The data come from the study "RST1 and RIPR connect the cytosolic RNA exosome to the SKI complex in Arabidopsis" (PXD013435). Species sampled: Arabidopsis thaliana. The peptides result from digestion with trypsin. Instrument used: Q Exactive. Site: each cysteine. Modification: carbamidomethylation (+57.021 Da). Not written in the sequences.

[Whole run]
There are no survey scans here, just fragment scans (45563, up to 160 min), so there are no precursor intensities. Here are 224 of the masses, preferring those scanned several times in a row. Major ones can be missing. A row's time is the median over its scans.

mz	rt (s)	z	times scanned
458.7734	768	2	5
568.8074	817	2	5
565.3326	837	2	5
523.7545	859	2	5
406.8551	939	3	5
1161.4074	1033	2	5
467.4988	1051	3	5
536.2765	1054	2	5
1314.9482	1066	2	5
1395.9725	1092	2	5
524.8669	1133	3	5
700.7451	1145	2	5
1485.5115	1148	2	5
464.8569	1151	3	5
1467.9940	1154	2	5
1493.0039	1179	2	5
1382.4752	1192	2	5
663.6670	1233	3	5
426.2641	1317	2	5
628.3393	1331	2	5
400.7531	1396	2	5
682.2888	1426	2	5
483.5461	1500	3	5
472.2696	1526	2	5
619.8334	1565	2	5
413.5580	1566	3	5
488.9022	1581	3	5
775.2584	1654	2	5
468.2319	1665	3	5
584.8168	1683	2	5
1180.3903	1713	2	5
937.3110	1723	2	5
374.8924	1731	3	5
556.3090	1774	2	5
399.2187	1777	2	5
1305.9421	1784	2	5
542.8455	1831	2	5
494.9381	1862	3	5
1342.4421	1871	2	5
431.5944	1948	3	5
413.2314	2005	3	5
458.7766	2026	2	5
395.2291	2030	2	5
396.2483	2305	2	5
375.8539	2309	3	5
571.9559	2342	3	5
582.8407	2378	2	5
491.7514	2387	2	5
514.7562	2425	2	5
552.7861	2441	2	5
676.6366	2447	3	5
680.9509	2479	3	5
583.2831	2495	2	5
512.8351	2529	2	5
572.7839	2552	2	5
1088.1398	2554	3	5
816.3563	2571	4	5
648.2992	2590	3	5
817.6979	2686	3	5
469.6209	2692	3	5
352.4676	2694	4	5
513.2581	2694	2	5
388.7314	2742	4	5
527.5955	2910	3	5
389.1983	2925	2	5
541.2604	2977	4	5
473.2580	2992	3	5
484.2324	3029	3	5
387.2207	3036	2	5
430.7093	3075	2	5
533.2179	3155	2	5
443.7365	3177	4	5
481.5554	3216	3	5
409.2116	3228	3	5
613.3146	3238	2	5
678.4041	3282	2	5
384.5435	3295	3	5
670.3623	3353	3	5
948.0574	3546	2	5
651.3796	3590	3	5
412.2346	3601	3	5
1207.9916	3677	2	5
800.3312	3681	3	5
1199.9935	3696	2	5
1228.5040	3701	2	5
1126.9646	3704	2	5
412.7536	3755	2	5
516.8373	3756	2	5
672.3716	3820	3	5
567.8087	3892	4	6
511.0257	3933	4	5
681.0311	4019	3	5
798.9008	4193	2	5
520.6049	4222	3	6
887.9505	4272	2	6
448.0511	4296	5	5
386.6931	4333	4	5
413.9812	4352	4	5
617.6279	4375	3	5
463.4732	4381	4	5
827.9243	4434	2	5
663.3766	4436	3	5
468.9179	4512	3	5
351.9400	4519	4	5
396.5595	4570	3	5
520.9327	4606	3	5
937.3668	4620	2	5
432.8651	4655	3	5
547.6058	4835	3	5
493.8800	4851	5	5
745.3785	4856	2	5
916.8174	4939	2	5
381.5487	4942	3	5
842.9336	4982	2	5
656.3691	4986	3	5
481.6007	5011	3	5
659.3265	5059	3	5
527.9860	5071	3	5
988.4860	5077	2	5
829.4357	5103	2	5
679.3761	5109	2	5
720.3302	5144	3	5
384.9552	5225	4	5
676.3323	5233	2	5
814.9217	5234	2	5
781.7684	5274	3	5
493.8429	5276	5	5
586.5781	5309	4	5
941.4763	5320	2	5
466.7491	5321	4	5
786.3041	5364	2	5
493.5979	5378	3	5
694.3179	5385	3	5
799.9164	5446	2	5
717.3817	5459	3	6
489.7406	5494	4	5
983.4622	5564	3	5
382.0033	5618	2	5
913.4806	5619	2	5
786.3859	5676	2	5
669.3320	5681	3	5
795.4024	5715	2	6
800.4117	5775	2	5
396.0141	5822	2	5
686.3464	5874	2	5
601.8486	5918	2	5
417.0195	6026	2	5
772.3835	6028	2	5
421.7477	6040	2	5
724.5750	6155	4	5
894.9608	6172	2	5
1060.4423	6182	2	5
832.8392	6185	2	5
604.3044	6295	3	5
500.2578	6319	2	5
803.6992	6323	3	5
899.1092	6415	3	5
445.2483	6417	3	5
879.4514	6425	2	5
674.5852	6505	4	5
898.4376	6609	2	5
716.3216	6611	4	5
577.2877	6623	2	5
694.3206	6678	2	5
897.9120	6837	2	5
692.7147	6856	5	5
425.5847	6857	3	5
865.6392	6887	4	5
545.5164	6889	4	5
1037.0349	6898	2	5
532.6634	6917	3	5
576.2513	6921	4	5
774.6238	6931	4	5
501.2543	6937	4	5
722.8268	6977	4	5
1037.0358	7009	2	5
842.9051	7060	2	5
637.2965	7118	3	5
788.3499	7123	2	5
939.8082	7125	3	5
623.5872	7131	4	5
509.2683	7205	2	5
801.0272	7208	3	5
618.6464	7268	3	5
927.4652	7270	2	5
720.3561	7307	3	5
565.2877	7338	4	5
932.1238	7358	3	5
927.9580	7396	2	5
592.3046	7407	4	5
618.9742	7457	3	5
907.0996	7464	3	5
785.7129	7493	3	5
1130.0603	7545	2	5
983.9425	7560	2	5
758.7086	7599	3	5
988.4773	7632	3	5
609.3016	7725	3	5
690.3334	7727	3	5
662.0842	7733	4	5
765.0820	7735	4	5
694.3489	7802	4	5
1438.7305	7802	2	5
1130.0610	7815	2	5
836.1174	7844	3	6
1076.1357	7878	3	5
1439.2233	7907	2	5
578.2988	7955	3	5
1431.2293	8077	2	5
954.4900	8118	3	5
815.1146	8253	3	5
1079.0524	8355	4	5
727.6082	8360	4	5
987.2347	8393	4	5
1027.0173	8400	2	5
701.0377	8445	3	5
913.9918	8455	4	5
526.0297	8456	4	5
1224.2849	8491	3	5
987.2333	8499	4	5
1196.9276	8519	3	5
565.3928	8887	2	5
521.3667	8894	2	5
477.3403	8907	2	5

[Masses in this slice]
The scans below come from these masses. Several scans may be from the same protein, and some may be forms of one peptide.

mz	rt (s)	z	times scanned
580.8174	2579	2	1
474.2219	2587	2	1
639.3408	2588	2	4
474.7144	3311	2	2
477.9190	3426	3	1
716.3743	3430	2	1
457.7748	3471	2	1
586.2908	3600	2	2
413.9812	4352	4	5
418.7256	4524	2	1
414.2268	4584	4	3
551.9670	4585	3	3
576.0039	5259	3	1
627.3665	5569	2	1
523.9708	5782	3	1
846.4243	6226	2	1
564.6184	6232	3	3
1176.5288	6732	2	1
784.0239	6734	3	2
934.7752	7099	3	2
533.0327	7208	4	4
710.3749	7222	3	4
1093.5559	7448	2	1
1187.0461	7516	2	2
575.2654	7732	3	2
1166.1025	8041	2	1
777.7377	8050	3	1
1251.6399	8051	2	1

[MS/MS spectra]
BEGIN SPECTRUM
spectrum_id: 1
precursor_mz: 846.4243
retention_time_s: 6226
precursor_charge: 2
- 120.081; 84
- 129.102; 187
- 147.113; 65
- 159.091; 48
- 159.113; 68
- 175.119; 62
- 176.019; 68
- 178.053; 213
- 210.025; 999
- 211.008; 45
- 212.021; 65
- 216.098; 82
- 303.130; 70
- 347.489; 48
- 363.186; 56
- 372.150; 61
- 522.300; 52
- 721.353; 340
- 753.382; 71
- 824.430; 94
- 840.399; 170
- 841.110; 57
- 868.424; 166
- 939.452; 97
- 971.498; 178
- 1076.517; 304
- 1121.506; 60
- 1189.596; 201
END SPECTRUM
Labelled peaks:
147.113: y(1)+ +K
363.186: y(3)+ +SE
721.353: y(6)+ +PFN
868.424: y(7)+ +F
939.452: y(8)+ +A
1076.517: y(9)+ +H
1189.596: y(10)+ +L
216.098: b(2)+ +SQ
303.130: b(3)+ +S
753.382: b(7)+
824.430: b(8)+ +A
971.498: b(9)+ +F
129.102: y(1)-H2O+
372.150: b(4)-H2O+
120.081: immonium F
Interpretation: SQSSILHAFPFNSEK (near certain)

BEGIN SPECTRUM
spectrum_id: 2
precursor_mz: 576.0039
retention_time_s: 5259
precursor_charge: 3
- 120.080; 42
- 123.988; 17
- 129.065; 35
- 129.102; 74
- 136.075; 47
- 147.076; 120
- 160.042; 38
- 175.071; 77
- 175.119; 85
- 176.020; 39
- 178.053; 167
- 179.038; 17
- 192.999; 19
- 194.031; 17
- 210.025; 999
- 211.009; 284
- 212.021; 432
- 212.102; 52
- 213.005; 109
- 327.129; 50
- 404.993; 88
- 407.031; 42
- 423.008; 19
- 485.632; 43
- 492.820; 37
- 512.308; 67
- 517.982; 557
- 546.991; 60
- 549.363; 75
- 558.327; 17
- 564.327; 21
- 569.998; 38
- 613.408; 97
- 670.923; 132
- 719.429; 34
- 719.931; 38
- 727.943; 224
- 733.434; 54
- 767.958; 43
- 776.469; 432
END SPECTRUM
Labelled peaks:
175.119: y(1)+ +R
492.820: y(8)++
549.363: y(9)++ +L
613.408: y(10)++ +K
670.923: y(11)++ +D
727.943: y(12)++ +N
485.632: y(12)+++
776.469: y(13)++ +P
517.982: y(13)+++
546.991: y(14)+++ +S
175.071: b(2)+ +SS
719.429: y(12)-NH3++
767.958: y(13)-NH3++
147.076: a(2)+
569.998: parent-H2O+++
327.129: PND internal
719.931: y(12)-NH3++ isotope
Interpretation: SSPNDKLLLVQSLRR (near certain)

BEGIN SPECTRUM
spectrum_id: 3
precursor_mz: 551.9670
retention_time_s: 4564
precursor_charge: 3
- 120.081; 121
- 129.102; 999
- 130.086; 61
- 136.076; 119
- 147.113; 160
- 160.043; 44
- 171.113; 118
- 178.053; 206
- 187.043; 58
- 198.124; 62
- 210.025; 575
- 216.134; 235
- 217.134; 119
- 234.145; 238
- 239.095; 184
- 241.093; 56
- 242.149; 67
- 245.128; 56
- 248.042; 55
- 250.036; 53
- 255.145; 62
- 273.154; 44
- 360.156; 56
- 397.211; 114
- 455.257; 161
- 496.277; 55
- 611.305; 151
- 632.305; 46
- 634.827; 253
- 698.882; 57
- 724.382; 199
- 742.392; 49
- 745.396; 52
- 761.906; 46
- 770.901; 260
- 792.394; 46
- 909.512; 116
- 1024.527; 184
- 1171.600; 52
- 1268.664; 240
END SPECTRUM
Labelled peaks:
147.113: y(1)+ +K
234.145: y(2)+ +S
397.211: y(3)+ +Y
496.277: y(4)+ +V
611.305: y(5)+ +D
724.382: y(6)+ +L
909.512: y(8)+ +GK
455.257: y(8)++
1024.527: y(9)+ +N[+0.9840]
1171.600: y(10)+ +F
1268.664: y(11)+ +P
634.827: y(11)++
698.882: y(12)++ +K
742.392: y(13)++ +S
770.901: y(14)++ +G
171.113: b(2)+ +IG
242.149: b(5)++ +SKP
745.396: b(7)+ +FN[+0.9840]
129.102: y(1)-H2O+
130.086: y(1)-NH3+
216.134: y(2)-H2O+
761.906: y(14)-H2O++
217.134: PF-CO internal
245.128: PF internal
255.145: GSK-H2O internal
273.154: GSK internal
360.156: PFN[+0.9840] internal
120.081: immonium F
136.076: immonium Y
Interpretation: IGSKPFN[+0.9840]GKLDVYSK (near certain)

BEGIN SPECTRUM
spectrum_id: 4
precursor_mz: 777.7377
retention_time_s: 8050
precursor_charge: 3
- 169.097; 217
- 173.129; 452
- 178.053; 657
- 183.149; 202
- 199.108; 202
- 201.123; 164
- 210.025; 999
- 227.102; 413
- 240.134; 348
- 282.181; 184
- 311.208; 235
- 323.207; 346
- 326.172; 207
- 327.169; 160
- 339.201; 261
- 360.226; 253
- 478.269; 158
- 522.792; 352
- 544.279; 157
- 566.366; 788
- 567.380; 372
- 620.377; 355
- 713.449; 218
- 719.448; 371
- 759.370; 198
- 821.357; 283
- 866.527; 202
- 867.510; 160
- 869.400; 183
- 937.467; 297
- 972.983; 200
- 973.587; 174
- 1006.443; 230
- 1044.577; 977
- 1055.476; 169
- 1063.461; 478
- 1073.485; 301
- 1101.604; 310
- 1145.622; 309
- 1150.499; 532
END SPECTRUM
Labelled peaks:
478.269: y(4)+
1044.577: y(9)+
522.792: y(9)++
1145.622: y(10)+ +T
869.400: b(10)+
1073.485: b(12)+ +FG
1055.476: b(12)-H2O+
Interpretation: TTGPATPAGDFGITPEQLVIMSK (toss-up)

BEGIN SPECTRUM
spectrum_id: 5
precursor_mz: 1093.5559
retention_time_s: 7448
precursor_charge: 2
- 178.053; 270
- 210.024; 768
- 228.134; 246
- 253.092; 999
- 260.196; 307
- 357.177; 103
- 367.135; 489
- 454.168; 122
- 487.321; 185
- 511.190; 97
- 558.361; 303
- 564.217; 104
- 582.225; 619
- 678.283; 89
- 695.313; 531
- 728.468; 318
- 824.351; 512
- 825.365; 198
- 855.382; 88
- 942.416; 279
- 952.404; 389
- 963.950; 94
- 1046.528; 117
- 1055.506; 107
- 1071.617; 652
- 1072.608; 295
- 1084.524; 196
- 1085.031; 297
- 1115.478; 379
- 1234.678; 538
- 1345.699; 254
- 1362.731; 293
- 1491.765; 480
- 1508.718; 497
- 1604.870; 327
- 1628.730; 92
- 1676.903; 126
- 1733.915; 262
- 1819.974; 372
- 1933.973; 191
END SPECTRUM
Labelled peaks:
260.196: y(2)+ +LK
487.321: y(4)+ +NL
558.361: y(5)+ +A
728.468: y(7)+ +GL
1071.617: y(11)+
1234.678: y(12)+ +Y
1362.731: y(13)+ +Q
1491.765: y(14)+ +E
1604.870: y(15)+ +L
1819.974: y(18)+ +SGA
1933.973: y(19)+ +N
253.092: b(2)+ +DH
367.135: b(3)+ +N
454.168: b(4)+ +S
511.190: b(5)+ +G
582.225: b(6)+ +A
695.313: b(7)+ +L
824.351: b(8)+ +E
952.404: b(9)+ +Q
1115.478: b(10)+ +Y
1628.730: b(16)+
963.950: b(19)++ +ANL
1345.699: y(13)-NH3+
564.217: b(6)-H2O+
678.283: b(7)-NH3+
1084.524: parent-H2O++
1085.031: parent-NH3++
228.134: NL internal
Interpretation: DHNSGALEQYGGTQGLANLLK (very likely)

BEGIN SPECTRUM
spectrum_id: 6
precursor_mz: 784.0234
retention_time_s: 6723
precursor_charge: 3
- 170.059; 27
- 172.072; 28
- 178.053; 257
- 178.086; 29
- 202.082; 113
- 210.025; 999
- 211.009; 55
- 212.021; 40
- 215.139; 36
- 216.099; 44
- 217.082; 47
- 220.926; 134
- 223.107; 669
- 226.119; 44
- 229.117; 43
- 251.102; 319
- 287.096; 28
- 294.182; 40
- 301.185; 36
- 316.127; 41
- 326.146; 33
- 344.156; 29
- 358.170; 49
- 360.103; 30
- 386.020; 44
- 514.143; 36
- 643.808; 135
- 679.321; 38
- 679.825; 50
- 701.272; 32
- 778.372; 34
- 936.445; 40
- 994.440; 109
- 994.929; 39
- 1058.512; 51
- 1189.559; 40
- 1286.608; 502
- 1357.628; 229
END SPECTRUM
Labelled peaks:
294.182: y(2)+ +FK
1058.512: y(9)+
1189.559: y(10)+ +M
1286.608: y(11)+ +P
643.808: y(11)++
1357.628: y(12)+ +A
679.321: y(12)++
251.102: b(2)+ +SY
223.107: a(2)+
172.072: GN internal
217.082: TD internal
229.117: ID internal
287.096: DGN internal
360.103: DED internal
679.825: y(12)++ isotope
Interpretation: SYIDEDGNVAPMTDDKASFFK (very likely)

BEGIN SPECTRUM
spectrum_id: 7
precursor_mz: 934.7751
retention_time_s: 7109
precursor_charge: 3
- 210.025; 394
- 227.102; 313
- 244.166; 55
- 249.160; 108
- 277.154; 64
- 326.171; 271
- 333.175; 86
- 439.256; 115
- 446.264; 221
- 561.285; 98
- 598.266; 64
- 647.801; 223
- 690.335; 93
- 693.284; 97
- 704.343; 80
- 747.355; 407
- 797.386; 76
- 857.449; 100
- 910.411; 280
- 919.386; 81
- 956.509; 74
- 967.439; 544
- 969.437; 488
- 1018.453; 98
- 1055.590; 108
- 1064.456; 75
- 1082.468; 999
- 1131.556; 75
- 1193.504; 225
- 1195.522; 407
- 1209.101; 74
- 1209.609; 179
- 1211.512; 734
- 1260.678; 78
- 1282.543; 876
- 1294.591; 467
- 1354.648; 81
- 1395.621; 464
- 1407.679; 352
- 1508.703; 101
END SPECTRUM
Labelled peaks:
333.175: y(3)+ +GEK
446.264: y(4)+ +L
561.285: y(5)+ +D
690.335: y(6)+ +E
747.355: y(7)+ +G
910.411: y(8)+ +Y
967.439: y(9)+ +G
1082.468: y(10)+ +N[+0.9840]
1211.512: y(11)+ +E
1282.543: y(12)+ +A
1395.621: y(13)+ +I
1508.703: y(14)+ +I
277.154: b(2)+ +YI
797.386: b(6)+
969.437: b(8)+ +GD
1195.522: b(10)+ +PE
598.266: b(10)++
1294.591: b(11)+ +V
647.801: b(11)++
1407.679: b(12)+ +I
704.343: b(12)++
1064.456: y(10)-H2O+
1193.504: y(11)-H2O+
249.160: a(2)+
227.102: PE internal
326.171: PEV internal
439.256: PEVI internal
Interpretation: YIKDNYGDPEVIIAEN[+0.9840]GYGEDLGEK (near certain)

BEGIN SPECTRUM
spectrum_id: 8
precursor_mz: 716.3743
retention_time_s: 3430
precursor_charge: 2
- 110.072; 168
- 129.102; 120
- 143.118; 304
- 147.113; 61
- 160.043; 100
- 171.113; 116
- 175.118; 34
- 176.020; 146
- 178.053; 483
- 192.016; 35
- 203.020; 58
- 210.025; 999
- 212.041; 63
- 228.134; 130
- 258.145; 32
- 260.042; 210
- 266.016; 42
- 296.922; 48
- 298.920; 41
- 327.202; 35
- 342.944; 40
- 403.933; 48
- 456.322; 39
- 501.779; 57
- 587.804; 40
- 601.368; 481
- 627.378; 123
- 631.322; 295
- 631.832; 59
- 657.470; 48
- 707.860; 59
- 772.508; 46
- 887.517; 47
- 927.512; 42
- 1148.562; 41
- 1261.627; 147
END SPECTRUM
Labelled peaks:
147.113: y(1)+ +K
657.470: y(5)+
772.508: y(6)+ +D
887.517: y(7)+ +D
501.779: y(8)++ +D
587.804: y(10)++ +GD
1261.627: y(11)+ +S
631.322: y(11)++
171.113: b(2)+ +GI
258.145: b(3)+ +S
129.102: y(1)-H2O+
143.118: a(2)+
707.860: parent-NH3++
Interpretation: GISGDDDDLLKRK (near certain)

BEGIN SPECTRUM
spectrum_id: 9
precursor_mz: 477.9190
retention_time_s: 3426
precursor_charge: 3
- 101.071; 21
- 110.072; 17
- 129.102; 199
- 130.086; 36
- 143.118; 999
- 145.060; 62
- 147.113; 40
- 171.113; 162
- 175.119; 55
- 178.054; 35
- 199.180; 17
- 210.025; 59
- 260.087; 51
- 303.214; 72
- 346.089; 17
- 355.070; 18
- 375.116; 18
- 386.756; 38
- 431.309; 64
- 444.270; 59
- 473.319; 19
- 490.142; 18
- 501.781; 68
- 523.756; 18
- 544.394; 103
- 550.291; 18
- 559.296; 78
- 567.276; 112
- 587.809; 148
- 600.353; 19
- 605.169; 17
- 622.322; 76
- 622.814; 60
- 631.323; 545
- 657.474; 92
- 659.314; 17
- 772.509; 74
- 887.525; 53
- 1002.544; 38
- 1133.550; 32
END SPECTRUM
The same neutral mass as scan 8, at another charge and at about the same time. The peaks in common include scan 8's b(2)+, y(1)+, y(5)+, y(6)+, y(7)+, y(8)++, y(10)++ and y(11)++.
Labelled peaks:
147.113: y(1)+ +K
303.214: y(2)+ +R
431.309: y(3)+ +K
544.394: y(4)+ +L
657.474: y(5)+ +L
772.509: y(6)+ +D
386.756: y(6)++
887.525: y(7)+ +D
444.270: y(7)++
1002.544: y(8)+ +D
501.781: y(8)++
559.296: y(9)++ +D
587.809: y(10)++ +G
631.323: y(11)++ +S
171.113: b(2)+ +GI
129.102: y(1)-H2O+
130.086: y(1)-NH3+
550.291: y(9)-H2O++
622.322: y(11)-H2O++
622.814: y(11)-NH3++
143.118: a(2)+
145.060: SG internal
260.087: SGD internal
346.089: DDD internal
375.116: SGDD internal
Interpretation: GISGDDDDLLKRK (near certain)

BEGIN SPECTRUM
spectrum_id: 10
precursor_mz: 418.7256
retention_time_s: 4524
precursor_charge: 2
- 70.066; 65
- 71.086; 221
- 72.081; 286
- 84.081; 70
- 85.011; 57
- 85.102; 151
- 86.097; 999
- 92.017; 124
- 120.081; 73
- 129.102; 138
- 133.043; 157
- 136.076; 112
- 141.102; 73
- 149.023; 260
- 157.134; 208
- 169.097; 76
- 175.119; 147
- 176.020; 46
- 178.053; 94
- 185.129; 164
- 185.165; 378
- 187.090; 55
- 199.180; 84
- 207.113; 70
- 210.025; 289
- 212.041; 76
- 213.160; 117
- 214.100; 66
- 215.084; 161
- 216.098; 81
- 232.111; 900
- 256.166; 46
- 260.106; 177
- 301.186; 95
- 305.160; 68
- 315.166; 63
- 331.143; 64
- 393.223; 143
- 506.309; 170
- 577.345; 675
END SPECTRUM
Labelled peaks:
175.119: y(1)+ +R
393.223: y(3)+ +AF
506.309: y(4)+ +L
577.345: y(5)+ +A
260.106: b(2)+ +CV
331.143: b(3)+ +A
305.160: y(2)-NH3+
133.043: a(1)+
232.111: a(2)+
157.134: AL-CO internal
185.129: AL internal
256.166: ALA internal
72.081: immonium V
86.097: immonium L/I
120.081: immonium F
Interpretation: CVALAFR (very likely); else CVAIAFR (long shot)
I/L variants: identical fragment masses.

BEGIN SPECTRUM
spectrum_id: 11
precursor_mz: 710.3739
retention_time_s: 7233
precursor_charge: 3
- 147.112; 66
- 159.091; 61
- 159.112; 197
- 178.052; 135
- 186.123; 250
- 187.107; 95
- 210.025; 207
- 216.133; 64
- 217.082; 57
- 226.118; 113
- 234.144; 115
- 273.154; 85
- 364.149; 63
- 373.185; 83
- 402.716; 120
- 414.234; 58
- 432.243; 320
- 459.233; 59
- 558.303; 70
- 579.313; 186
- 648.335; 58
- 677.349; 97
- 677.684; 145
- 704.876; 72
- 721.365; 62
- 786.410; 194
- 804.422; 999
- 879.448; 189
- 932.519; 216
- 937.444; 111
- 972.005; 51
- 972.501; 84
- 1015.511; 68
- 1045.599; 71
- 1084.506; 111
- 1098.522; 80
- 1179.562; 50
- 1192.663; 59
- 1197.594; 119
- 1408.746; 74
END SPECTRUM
Labelled peaks:
147.112: y(1)+ +K
234.144: y(2)+ +S
432.243: y(4)+ +PT
579.313: y(5)+ +F
804.422: y(7)+ +PQ
402.716: y(7)++
932.519: y(8)+ +K
1045.599: y(9)+ +L
1192.663: y(10)+ +F
1408.746: y(12)+ +SE
704.876: y(12)++
786.410: y(13)++ +Y
879.448: y(14)++ +W
972.005: y(16)++ +GK
648.335: y(16)+++
677.349: y(17)+++ +S
187.107: b(2)+ +VS
558.303: b(5)+ +GKW
721.365: b(6)+ +Y
937.444: b(8)+ +SE
1084.506: b(9)+ +F
1197.594: b(10)+ +L
414.234: y(4)-H2O+
226.118: b(3)-H2O+
159.112: a(2)+
216.133: a(3)+
186.123: GK internal
217.082: SE internal
273.154: SGK internal
364.149: SEF internal
373.185: PQF internal
459.233: SGKW internal
159.091: immonium W
677.684: y(17)+++ isotope
972.501: y(16)++ isotope
Interpretation: VSGKWYSEFLKPQFPTSK (near certain)

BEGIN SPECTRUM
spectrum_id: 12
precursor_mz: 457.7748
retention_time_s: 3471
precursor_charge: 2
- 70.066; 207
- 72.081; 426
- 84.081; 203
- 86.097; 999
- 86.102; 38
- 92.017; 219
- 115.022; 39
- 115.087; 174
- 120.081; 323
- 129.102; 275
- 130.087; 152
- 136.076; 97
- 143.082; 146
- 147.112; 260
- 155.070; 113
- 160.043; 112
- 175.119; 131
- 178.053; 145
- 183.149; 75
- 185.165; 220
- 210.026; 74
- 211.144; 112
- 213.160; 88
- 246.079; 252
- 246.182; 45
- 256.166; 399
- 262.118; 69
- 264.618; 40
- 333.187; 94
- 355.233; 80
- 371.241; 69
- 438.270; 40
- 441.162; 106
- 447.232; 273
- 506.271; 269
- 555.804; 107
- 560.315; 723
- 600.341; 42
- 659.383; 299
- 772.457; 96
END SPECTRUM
Labelled peaks:
175.119: y(1)+ +R
333.187: y(3)+ +AS
447.232: y(4)+ +N
560.315: y(5)+ +L
659.383: y(6)+ +V
143.082: b(2)+ +AA
256.166: b(3)+ +L
355.233: b(4)+ +V
115.087: a(2)+
185.165: LV-CO internal
213.160: LV internal
72.081: immonium V
86.097: immonium L/I
Interpretation: AALVLNASR (near certain)

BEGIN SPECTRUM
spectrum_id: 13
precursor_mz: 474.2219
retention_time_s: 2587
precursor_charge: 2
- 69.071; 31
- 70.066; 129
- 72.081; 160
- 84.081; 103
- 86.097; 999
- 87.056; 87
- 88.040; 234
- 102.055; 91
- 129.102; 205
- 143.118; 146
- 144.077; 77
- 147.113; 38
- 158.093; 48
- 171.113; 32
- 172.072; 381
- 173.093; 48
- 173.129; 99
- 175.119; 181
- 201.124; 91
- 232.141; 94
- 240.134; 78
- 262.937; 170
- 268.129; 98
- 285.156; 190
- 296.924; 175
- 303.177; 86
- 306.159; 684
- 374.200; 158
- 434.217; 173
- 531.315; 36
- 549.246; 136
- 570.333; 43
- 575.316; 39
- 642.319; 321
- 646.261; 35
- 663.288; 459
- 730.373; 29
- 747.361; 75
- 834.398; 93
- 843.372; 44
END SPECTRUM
Labelled peaks:
175.119: y(1)+ +R
232.141: y(2)+ +G
303.177: y(3)+ +A
434.217: y(4)+ +M
549.246: y(5)+ +D
663.288: y(6)+ +N
172.072: b(2)+ +NG
285.156: b(3)+ +I
158.093: y(1)-NH3+
646.261: y(6)-NH3+
268.129: b(3)-NH3+
87.056: a(1)+
144.077: a(2)+
143.118: GI-CO internal
171.113: GI internal
86.097: immonium L/I
88.040: immonium D
Interpretation: NGINDMAGR (near certain)

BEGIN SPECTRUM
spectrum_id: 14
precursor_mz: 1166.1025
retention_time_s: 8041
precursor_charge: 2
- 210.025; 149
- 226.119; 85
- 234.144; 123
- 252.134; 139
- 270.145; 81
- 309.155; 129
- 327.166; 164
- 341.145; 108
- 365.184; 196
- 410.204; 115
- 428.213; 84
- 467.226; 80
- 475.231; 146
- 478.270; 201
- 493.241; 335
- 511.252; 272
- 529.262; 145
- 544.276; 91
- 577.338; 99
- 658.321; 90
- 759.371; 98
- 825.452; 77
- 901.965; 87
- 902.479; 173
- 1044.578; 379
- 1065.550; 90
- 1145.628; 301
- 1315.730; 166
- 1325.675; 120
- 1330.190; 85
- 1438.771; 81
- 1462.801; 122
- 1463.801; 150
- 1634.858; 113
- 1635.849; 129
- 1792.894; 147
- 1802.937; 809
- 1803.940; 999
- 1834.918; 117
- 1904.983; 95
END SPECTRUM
Labelled peaks:
234.144: y(2)+ +SK
365.184: y(3)+ +M
478.270: y(4)+ +I
577.338: y(5)+ +V
1044.578: y(9)+
1145.628: y(10)+ +T
1315.730: y(12)+ +GI
1462.801: y(13)+ +F
1634.858: y(15)+ +GD
1802.937: y(17)+ +PA
901.965: y(17)++
428.213: b(5)+
529.262: b(6)+ +T
410.204: b(5)-H2O+
511.252: b(6)-H2O+
226.119: GPA internal
252.134: PAT-H2O internal
270.145: PAT internal
327.166: TGPA internal
341.145: PAGD internal
1463.801: y(13)+ isotope
1635.849: y(15)+ isotope
1803.940: y(17)+ isotope
Interpretation: TTGPATPAGDFGITPEQLVIMSK (near certain)

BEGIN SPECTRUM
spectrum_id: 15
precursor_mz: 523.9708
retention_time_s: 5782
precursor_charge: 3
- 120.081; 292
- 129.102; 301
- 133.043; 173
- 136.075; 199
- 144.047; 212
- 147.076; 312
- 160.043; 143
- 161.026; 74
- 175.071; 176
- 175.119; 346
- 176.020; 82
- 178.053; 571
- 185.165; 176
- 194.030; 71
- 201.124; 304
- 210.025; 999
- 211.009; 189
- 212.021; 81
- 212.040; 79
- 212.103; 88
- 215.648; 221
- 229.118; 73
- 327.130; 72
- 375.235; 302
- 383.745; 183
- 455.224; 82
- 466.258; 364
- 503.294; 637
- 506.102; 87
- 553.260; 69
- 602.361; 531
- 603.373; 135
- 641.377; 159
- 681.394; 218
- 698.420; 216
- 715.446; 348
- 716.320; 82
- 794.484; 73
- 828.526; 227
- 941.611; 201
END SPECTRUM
Compared with scan 2, this peptide measures about 156.10 Da lighter. The peaks in common include that scan's b(2)+ and y(1)+. Moved by the same mass, divided by the ion's charge: scan 2's y(13)++ to 698.420 (y(12)++ here).
Labelled peaks:
175.119: y(1)+ +R
375.235: y(3)+ +SL
503.294: y(4)+ +Q
602.361: y(5)+ +V
715.446: y(6)+ +L
828.526: y(7)+ +L
941.611: y(8)+ +L
698.420: y(12)++
175.071: b(2)+ +SS
641.377: y(11)-NH3++
147.076: a(2)+
327.130: PND internal
455.224: PNDK internal
681.394: PNDKLL internal
Interpretation: SSPNDKLLLVQSLR (near certain)

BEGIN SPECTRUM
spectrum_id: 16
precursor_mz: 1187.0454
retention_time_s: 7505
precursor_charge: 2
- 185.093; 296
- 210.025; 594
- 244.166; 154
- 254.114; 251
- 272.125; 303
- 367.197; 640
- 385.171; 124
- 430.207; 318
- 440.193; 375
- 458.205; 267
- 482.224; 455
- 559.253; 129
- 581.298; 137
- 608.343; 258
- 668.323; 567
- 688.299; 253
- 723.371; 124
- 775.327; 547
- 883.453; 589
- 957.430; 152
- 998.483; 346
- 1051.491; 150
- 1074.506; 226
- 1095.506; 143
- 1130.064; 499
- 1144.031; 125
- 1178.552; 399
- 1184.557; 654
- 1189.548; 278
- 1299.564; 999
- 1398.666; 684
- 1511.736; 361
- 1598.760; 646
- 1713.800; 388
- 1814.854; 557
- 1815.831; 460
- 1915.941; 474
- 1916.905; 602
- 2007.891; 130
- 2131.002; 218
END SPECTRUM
Labelled peaks:
367.197: y(3)+ +GYK
482.224: y(4)+ +D
581.298: y(5)+ +V
668.323: y(6)+ +S
883.453: y(8)+ +SK
998.483: y(9)+ +D
1184.557: y(10)+ +W
1398.666: y(12)+ +VD
1511.736: y(13)+ +L
1598.760: y(14)+ +S
1713.800: y(15)+ +D
1814.854: y(16)+ +T
1051.491: y(18)++ +WT
185.093: b(2)+ +SP
272.125: b(3)+ +S
458.205: b(4)+ +W
559.253: b(5)+ +T
775.327: b(7)+ +TD
1074.506: b(10)+ +SLV
1189.548: b(11)+ +D
254.114: b(3)-H2O+
440.193: b(4)-H2O+
957.430: b(9)-H2O+
430.207: a(4)+
1178.552: parent-NH3++
688.299: PSWTTD internal
Interpretation: SPSWTTDSLVDWDSKSVDGYK (near certain)

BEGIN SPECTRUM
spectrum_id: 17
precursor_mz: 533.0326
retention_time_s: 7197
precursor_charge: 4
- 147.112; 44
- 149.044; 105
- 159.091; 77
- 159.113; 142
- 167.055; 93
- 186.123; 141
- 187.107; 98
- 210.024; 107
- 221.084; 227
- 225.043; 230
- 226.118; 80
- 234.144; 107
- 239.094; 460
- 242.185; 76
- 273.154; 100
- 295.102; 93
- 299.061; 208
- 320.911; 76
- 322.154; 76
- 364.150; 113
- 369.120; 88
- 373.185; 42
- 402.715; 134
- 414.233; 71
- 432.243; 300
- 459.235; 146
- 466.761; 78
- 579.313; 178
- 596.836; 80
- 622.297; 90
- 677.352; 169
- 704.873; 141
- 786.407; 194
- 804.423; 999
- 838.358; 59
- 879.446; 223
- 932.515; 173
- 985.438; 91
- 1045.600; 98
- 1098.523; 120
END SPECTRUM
Same neutral mass as scan 11, in a different charge state. The peaks in common include that scan's y(7)+, y(7)++, y(8)+, y(9)+, y(12)++, y(13)++, y(14)++ and y(17)+++.
Labelled peaks:
147.112: y(1)+ +K
234.144: y(2)+ +S
432.243: y(4)+ +PT
579.313: y(5)+ +F
804.423: y(7)+ +PQ
402.715: y(7)++
932.515: y(8)+ +K
466.761: y(8)++
1045.600: y(9)+ +L
596.836: y(10)++ +F
704.873: y(12)++ +SE
786.407: y(13)++ +Y
879.446: y(14)++ +W
677.352: y(17)+++ +SGK
187.107: b(2)+ +VS
414.233: y(4)-H2O+
226.118: b(3)-H2O+
159.113: a(2)+
186.123: GK internal
242.185: LK internal
273.154: SGK internal
364.150: SEF internal
373.185: PQF internal
459.235: SGKW internal
159.091: immonium W
Interpretation: VSGKWYSEFLKPQFPTSK (near certain)

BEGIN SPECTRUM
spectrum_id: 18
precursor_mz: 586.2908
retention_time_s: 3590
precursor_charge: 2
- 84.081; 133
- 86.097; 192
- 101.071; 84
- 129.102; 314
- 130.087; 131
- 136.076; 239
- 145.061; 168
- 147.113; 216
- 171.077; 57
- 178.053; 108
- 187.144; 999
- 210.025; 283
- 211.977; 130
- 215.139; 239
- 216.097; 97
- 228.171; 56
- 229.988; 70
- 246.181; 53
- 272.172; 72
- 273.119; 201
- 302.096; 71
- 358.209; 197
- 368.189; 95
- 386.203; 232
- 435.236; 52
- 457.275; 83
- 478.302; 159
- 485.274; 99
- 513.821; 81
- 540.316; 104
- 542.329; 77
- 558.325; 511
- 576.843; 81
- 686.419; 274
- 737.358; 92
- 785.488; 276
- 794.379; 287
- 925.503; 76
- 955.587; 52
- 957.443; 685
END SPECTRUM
Labelled peaks:
272.172: y(2)+ +PR
435.236: y(3)+ +Y
794.379: y(7)+
957.443: y(8)+ +Y
215.139: b(2)+ +TI
187.144: a(2)+
86.097: immonium L/I
136.076: immonium Y
Interpretation: TIYGSNTYPR (very likely)

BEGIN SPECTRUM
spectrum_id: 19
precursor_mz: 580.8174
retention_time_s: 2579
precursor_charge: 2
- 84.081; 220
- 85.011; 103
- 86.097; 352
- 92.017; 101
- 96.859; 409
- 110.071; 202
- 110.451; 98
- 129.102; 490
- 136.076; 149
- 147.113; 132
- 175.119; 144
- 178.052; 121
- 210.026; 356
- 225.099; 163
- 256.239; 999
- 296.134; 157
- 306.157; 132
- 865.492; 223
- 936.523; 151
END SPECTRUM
Labelled peaks:
175.119: y(1)+ +R
865.492: y(8)+
936.523: y(9)+ +A
225.099: b(2)+ +SH
296.134: b(3)+ +A
86.097: immonium L/I
110.071: immonium H
Interpretation: SHAHALLAANR (very likely)

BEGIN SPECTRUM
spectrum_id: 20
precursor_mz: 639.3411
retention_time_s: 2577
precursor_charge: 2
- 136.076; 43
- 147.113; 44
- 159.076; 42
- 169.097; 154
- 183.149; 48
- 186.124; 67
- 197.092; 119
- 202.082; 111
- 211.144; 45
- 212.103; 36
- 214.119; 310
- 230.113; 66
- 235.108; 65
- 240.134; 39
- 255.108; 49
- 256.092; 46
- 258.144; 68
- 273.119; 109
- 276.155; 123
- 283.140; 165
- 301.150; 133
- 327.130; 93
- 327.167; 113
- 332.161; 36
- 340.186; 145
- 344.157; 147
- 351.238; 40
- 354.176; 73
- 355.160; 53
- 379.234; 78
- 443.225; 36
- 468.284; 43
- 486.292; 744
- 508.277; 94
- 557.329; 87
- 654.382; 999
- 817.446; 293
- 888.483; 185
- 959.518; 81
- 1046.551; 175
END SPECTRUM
Labelled peaks: no assignments
Interpretation: not identified

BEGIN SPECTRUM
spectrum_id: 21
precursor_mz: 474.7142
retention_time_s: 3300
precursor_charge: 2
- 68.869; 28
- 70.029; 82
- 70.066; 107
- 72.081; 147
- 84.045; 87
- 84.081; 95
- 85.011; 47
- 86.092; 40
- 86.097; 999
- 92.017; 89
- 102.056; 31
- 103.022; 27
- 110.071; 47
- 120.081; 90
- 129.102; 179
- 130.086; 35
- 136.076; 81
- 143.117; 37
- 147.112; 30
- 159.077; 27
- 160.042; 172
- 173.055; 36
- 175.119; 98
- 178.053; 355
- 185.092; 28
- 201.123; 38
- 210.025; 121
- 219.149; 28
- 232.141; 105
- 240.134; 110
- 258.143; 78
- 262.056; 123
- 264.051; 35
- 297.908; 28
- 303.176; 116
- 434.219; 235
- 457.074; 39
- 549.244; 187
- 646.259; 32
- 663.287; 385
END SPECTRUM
Against scan 13, the neutral mass is about 0.98 Da heavier. Recurring here: scan 13's y(1)+, y(2)+, y(3)+, y(4)+, y(5)+ and y(6)+. Moved by the same mass: that scan's b(2)+ to 173.055.
Labelled peaks:
175.119: y(1)+ +R
232.141: y(2)+ +G
303.176: y(3)+ +A
434.219: y(4)+ +M
549.244: y(5)+ +D
663.287: y(6)+ +N
173.055: b(2)+ +N[+0.9840]G
646.259: b(6)+
258.143: a(3)+
86.097: immonium L/I
Interpretation: N[+0.9840]GINDMAGR (near certain)

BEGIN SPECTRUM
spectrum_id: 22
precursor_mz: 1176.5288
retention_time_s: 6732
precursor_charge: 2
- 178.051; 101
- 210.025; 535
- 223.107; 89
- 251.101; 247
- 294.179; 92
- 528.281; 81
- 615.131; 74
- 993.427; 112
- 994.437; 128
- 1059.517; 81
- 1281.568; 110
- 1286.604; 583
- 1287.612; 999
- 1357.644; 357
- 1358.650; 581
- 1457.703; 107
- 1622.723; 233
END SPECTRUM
Labelled peaks:
294.179: y(2)+ +FK
528.281: y(4)+ +SF
1286.604: y(11)+
1357.644: y(12)+ +A
994.437: y(18)++
251.101: b(2)+ +SY
223.107: a(2)+
1287.612: y(11)+ isotope
1358.650: y(12)+ isotope
Interpretation: SYIDEDGN[+0.9840]VAPMTDDKASFFK selected as M+1 (toss-up); else SYIDEDGNVAPMTDDKASFFK selected as M+2 (long shot)
The 1 Da shift has two readings: isotope or deamidation.

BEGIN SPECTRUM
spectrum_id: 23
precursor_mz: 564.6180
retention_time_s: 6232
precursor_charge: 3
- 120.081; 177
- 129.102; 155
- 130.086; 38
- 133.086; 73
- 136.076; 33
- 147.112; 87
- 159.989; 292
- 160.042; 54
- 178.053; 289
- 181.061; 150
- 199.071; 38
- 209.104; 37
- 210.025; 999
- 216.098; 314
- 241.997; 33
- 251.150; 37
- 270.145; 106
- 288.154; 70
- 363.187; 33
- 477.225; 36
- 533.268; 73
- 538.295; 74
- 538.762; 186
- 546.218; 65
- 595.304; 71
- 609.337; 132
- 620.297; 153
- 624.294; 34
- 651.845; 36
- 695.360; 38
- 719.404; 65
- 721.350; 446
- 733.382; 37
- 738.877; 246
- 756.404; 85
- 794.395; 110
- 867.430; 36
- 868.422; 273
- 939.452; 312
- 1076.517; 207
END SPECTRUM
The same neutral mass as scan 1, in a different charge state and at about the same time. Shared peaks include scan 1's b(2)+, y(1)+, y(3)+, y(6)+, y(7)+, y(8)+ and y(9)+.
Labelled peaks:
147.112: y(1)+ +K
363.187: y(3)+ +SE
477.225: y(4)+ +N
624.294: y(5)+ +F
721.350: y(6)+ +P
868.422: y(7)+ +F
939.452: y(8)+ +A
1076.517: y(9)+ +H
538.762: y(9)++
595.304: y(10)++ +L
651.845: y(11)++ +I
695.360: y(12)++ +S
738.877: y(13)++ +S
216.098: b(2)+ +SQ
129.102: y(1)-H2O+
130.086: y(1)-NH3+
794.395: y(14)-NH3++
199.071: b(2)-NH3+
209.104: HA internal
251.150: LH internal
270.145: SSI-H2O internal
288.154: SSI internal
120.081: immonium F
Interpretation: SQSSILHAFPFNSEK (near certain)

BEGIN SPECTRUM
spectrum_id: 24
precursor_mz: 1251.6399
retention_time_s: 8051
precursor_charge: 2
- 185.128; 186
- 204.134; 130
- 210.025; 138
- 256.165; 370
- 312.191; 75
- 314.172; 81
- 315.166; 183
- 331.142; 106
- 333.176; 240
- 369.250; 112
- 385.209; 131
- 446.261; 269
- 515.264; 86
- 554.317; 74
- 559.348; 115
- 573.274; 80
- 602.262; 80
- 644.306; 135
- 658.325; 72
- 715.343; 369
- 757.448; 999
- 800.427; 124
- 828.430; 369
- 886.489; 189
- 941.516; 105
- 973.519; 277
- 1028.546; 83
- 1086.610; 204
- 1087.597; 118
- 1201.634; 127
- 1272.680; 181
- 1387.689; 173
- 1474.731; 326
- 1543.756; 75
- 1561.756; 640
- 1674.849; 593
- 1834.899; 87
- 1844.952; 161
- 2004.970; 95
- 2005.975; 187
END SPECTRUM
Labelled peaks:
204.134: y(2)+ +GK
333.176: y(3)+ +E
446.261: y(4)+ +I
559.348: y(5)+ +L
757.448: y(7)+ +PT
886.489: y(8)+ +E
973.519: y(9)+ +S
1086.610: y(10)+ +L
1201.634: y(11)+ +D
1272.680: y(12)+ +A
1387.689: y(13)+ +D
1474.731: y(14)+ +S
1561.756: y(15)+ +S
1674.849: y(16)+ +L
1844.952: y(18)+ +GI
2004.970: y(19)+ +C
185.128: b(2)+ +AI
256.165: b(3)+ +A
369.250: b(4)+ +L
658.325: b(6)+ +EC
715.343: b(7)+ +G
828.430: b(8)+ +I
941.516: b(9)+ +L
1028.546: b(10)+ +S
315.166: y(3)-H2O+
1543.756: y(15)-H2O+
312.191: PTL internal
314.172: ALE internal
331.142: CGI internal
554.317: PTLIE internal
2005.975: y(19)+ isotope
Interpretation: AIALECGILSSDADLSEPTLIEGK (near certain)

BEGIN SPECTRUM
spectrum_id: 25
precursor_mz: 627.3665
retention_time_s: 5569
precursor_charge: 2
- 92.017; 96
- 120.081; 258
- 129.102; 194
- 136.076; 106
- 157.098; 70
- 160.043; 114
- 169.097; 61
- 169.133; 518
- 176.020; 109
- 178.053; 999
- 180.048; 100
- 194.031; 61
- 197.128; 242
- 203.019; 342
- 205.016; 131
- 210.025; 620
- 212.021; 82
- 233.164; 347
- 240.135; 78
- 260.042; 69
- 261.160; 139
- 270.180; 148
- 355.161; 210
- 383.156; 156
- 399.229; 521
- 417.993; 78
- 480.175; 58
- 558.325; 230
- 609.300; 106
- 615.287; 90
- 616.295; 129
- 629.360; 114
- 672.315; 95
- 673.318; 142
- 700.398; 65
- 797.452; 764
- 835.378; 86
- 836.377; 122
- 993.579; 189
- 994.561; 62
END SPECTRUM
Labelled peaks:
558.325: y(5)+
629.360: y(6)+ +A
700.398: y(7)+ +A
797.452: y(8)+ +P
399.229: y(8)++
261.160: b(2)+ +FI
993.579: b(10)+
129.102: y(1)-H2O+
233.164: a(2)+
240.135: PAA internal
120.081: immonium F
Interpretation: FIPVPAAPISNK (near certain)

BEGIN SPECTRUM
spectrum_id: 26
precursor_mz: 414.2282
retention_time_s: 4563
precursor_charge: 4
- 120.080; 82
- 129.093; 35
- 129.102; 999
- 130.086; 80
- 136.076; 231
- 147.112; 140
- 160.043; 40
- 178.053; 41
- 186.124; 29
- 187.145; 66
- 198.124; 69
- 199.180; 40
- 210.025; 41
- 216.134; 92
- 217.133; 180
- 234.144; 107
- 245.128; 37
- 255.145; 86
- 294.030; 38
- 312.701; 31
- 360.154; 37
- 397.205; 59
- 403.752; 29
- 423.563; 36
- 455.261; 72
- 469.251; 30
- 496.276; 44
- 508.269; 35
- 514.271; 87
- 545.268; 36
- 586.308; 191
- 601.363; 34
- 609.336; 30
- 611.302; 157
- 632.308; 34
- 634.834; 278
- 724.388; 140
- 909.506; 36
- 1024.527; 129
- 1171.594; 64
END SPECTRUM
The same neutral mass as scan 3, in a different charge state and at about the same time. Shared peaks include scan 3's y(4)+, y(5)+, y(6)+, y(8)+, y(8)++, y(9)+, y(10)+ and y(11)++.
Labelled peaks:
147.112: y(1)+ +K
234.144: y(2)+ +S
397.205: y(3)+ +Y
496.276: y(4)+ +V
611.302: y(5)+ +D
724.388: y(6)+ +L
909.506: y(8)+ +GK
455.261: y(8)++
1024.527: y(9)+ +N[+0.9840]
1171.594: y(10)+ +F
586.308: y(10)++
634.834: y(11)++ +P
423.563: y(11)+++
514.271: y(14)+++ +GSK
129.102: y(1)-H2O+
130.086: y(1)-NH3+
216.134: y(2)-H2O+
186.124: GK internal
217.133: PF-CO internal
245.128: PF internal
360.154: PFN[+0.9840] internal
545.268: PFN[+0.9840]GK internal
120.080: immonium F
136.076: immonium Y
Interpretation: IGSKPFN[+0.9840]GKLDVYSK (near certain)

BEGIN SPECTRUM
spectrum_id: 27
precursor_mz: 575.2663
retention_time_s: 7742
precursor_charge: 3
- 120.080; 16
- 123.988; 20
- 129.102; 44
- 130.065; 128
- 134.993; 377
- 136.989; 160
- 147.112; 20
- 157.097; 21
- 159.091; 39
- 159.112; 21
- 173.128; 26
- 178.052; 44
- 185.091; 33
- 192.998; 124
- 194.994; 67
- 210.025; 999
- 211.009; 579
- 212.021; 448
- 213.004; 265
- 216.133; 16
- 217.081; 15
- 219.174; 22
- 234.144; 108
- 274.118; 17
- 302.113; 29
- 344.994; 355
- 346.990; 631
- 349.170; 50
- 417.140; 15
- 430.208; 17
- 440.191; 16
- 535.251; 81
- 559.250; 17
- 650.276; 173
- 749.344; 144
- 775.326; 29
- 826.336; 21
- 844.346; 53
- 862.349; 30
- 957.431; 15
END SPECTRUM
Against scan 16, this peptide measures about 649.30 Da lighter. The peaks in common include scan 16's b(2)+, b(5)+ and b(7)+. Shifted by that mass: that scan's y(10)+ to 535.251 (y(4)+ here).
Labelled peaks:
147.112: y(1)+ +K
234.144: y(2)+ +S
349.170: y(3)+ +D
535.251: y(4)+ +W
650.276: y(5)+ +D
749.344: y(6)+ +V
185.091: b(2)+ +SP
559.250: b(5)+ +SWT
775.326: b(7)+ +TD
862.349: b(8)+ +S
129.102: y(1)-H2O+
216.133: y(2)-H2O+
440.191: b(4)-H2O+
844.346: b(8)-H2O+
957.431: b(9)-H2O+
157.097: a(2)+
159.091: immonium W
Interpretation: SPSWTTDSLVDWDSK (near certain)

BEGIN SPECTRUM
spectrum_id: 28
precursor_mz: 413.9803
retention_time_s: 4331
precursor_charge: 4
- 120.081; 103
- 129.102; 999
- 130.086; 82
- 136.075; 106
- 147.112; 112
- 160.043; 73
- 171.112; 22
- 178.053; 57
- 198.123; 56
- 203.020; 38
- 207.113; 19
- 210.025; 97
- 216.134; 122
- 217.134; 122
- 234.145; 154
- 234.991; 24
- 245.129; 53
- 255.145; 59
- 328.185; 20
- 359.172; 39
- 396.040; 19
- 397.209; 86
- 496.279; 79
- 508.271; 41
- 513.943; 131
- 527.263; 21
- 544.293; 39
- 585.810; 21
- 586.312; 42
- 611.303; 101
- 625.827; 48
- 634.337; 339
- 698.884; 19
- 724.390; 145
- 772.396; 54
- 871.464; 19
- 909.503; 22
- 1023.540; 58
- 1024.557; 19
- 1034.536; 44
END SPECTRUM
Against scan 3, this peptide measures about 0.99 Da lighter. Recurring here: that scan's b(2)+, y(1)+, y(2)+, y(3)+, y(4)+, y(5)+, y(6)+ and y(8)+. Moved by the same mass, divided by the ion's charge: that scan's y(9)+ to 1023.540, y(11)++ to 634.337.
Labelled peaks:
147.112: y(1)+ +K
234.145: y(2)+ +S
397.209: y(3)+ +Y
496.279: y(4)+ +V
611.303: y(5)+ +D
724.390: y(6)+ +L
909.503: y(8)+ +GK
1023.540: y(9)+ +N
585.810: y(10)++ +F
634.337: y(11)++ +P
513.943: y(14)+++ +GSK
171.112: b(2)+ +IG
129.102: y(1)-H2O+
130.086: y(1)-NH3+
216.134: y(2)-H2O+
625.827: y(11)-NH3++
217.134: PF-CO internal
245.129: PF internal
328.185: LDV internal
359.172: PFN internal
120.081: immonium F
136.075: immonium Y
Interpretation: IGSKPFNGKLDVYSK (near certain)

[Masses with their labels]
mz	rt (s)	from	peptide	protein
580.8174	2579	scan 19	SHAHALLAANR	ACA8
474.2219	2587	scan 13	NGINDMAGR	ACA8
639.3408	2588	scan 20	not assigned	-
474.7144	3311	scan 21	N[+0.9840]GINDMAGR	ACA8
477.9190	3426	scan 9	GISGDDDDLLKRK	ACA8
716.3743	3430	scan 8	GISGDDDDLLKRK	ACA8
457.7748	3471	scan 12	AALVLNASR	ACA8 (or a close relative)
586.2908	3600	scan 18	TIYGSNTYPR	ACA8
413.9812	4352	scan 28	IGSKPFNGKLDVYSK	BGLU18
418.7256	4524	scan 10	CVALAFR	ACA8 (or a close relative)
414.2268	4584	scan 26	IGSKPFN[+0.9840]GKLDVYSK	BGLU18
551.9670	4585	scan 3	IGSKPFN[+0.9840]GKLDVYSK	BGLU18
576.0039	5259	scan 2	SSPNDKLLLVQSLRR	ACA8
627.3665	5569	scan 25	FIPVPAAPISNK	ACA8
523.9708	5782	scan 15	SSPNDKLLLVQSLR	ACA8
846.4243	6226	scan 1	SQSSILHAFPFNSEK	ACA8
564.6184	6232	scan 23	SQSSILHAFPFNSEK	ACA8
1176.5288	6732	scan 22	SYIDEDGN[+0.9840]VAPMTDDKASFFK selected as M+1 (uncertain)	ACA8
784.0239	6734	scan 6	SYIDEDGNVAPMTDDKASFFK	ACA8
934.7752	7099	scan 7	YIKDNYGDPEVIIAEN[+0.9840]GYGEDLGEK	BGLU18
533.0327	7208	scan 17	VSGKWYSEFLKPQFPTSK	BGLU18
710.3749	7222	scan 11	VSGKWYSEFLKPQFPTSK	BGLU18
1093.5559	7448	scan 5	DHNSGALEQYGGTQGLANLLK	ACA8
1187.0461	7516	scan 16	SPSWTTDSLVDWDSKSVDGYK	BGLU18
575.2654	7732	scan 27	SPSWTTDSLVDWDSK	BGLU18
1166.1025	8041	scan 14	TTGPATPAGDFGITPEQLVIMSK	ACA8
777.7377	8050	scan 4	TTGPATPAGDFGITPEQLVIMSK (uncertain)	ACA8, if the peptide is right
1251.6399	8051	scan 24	AIALECGILSSDADLSEPTLIEGK	ACA8

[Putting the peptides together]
- Scans 1, 2, 5, 6, 8, 9, 10, 12, 13, 14, 15, 18, 19, 21, 22, 23, 24 and 25: 14 peptides of Calcium-transporting ATPase 8, plasma membrane-type (ACA8, Q9LF79). These scans cover residues 50-58, 81-91, 104-147, 153-175, 565-579, 610-639, 643-649, 715-738, 761-775 and 1044-1055 of its 1074 residues. 2 of the peptides could also come from a close relative. Scan 4 may belong here too.
- Scans 3, 7, 11, 16, 17, 26, 27 and 28: 5 peptides of Beta-D-glucopyranosyl abscisate beta-glucosidase (BGLU18, Q9SE50). These scans cover residues 365-400, 408-432 and 506-523 of its 528 residues.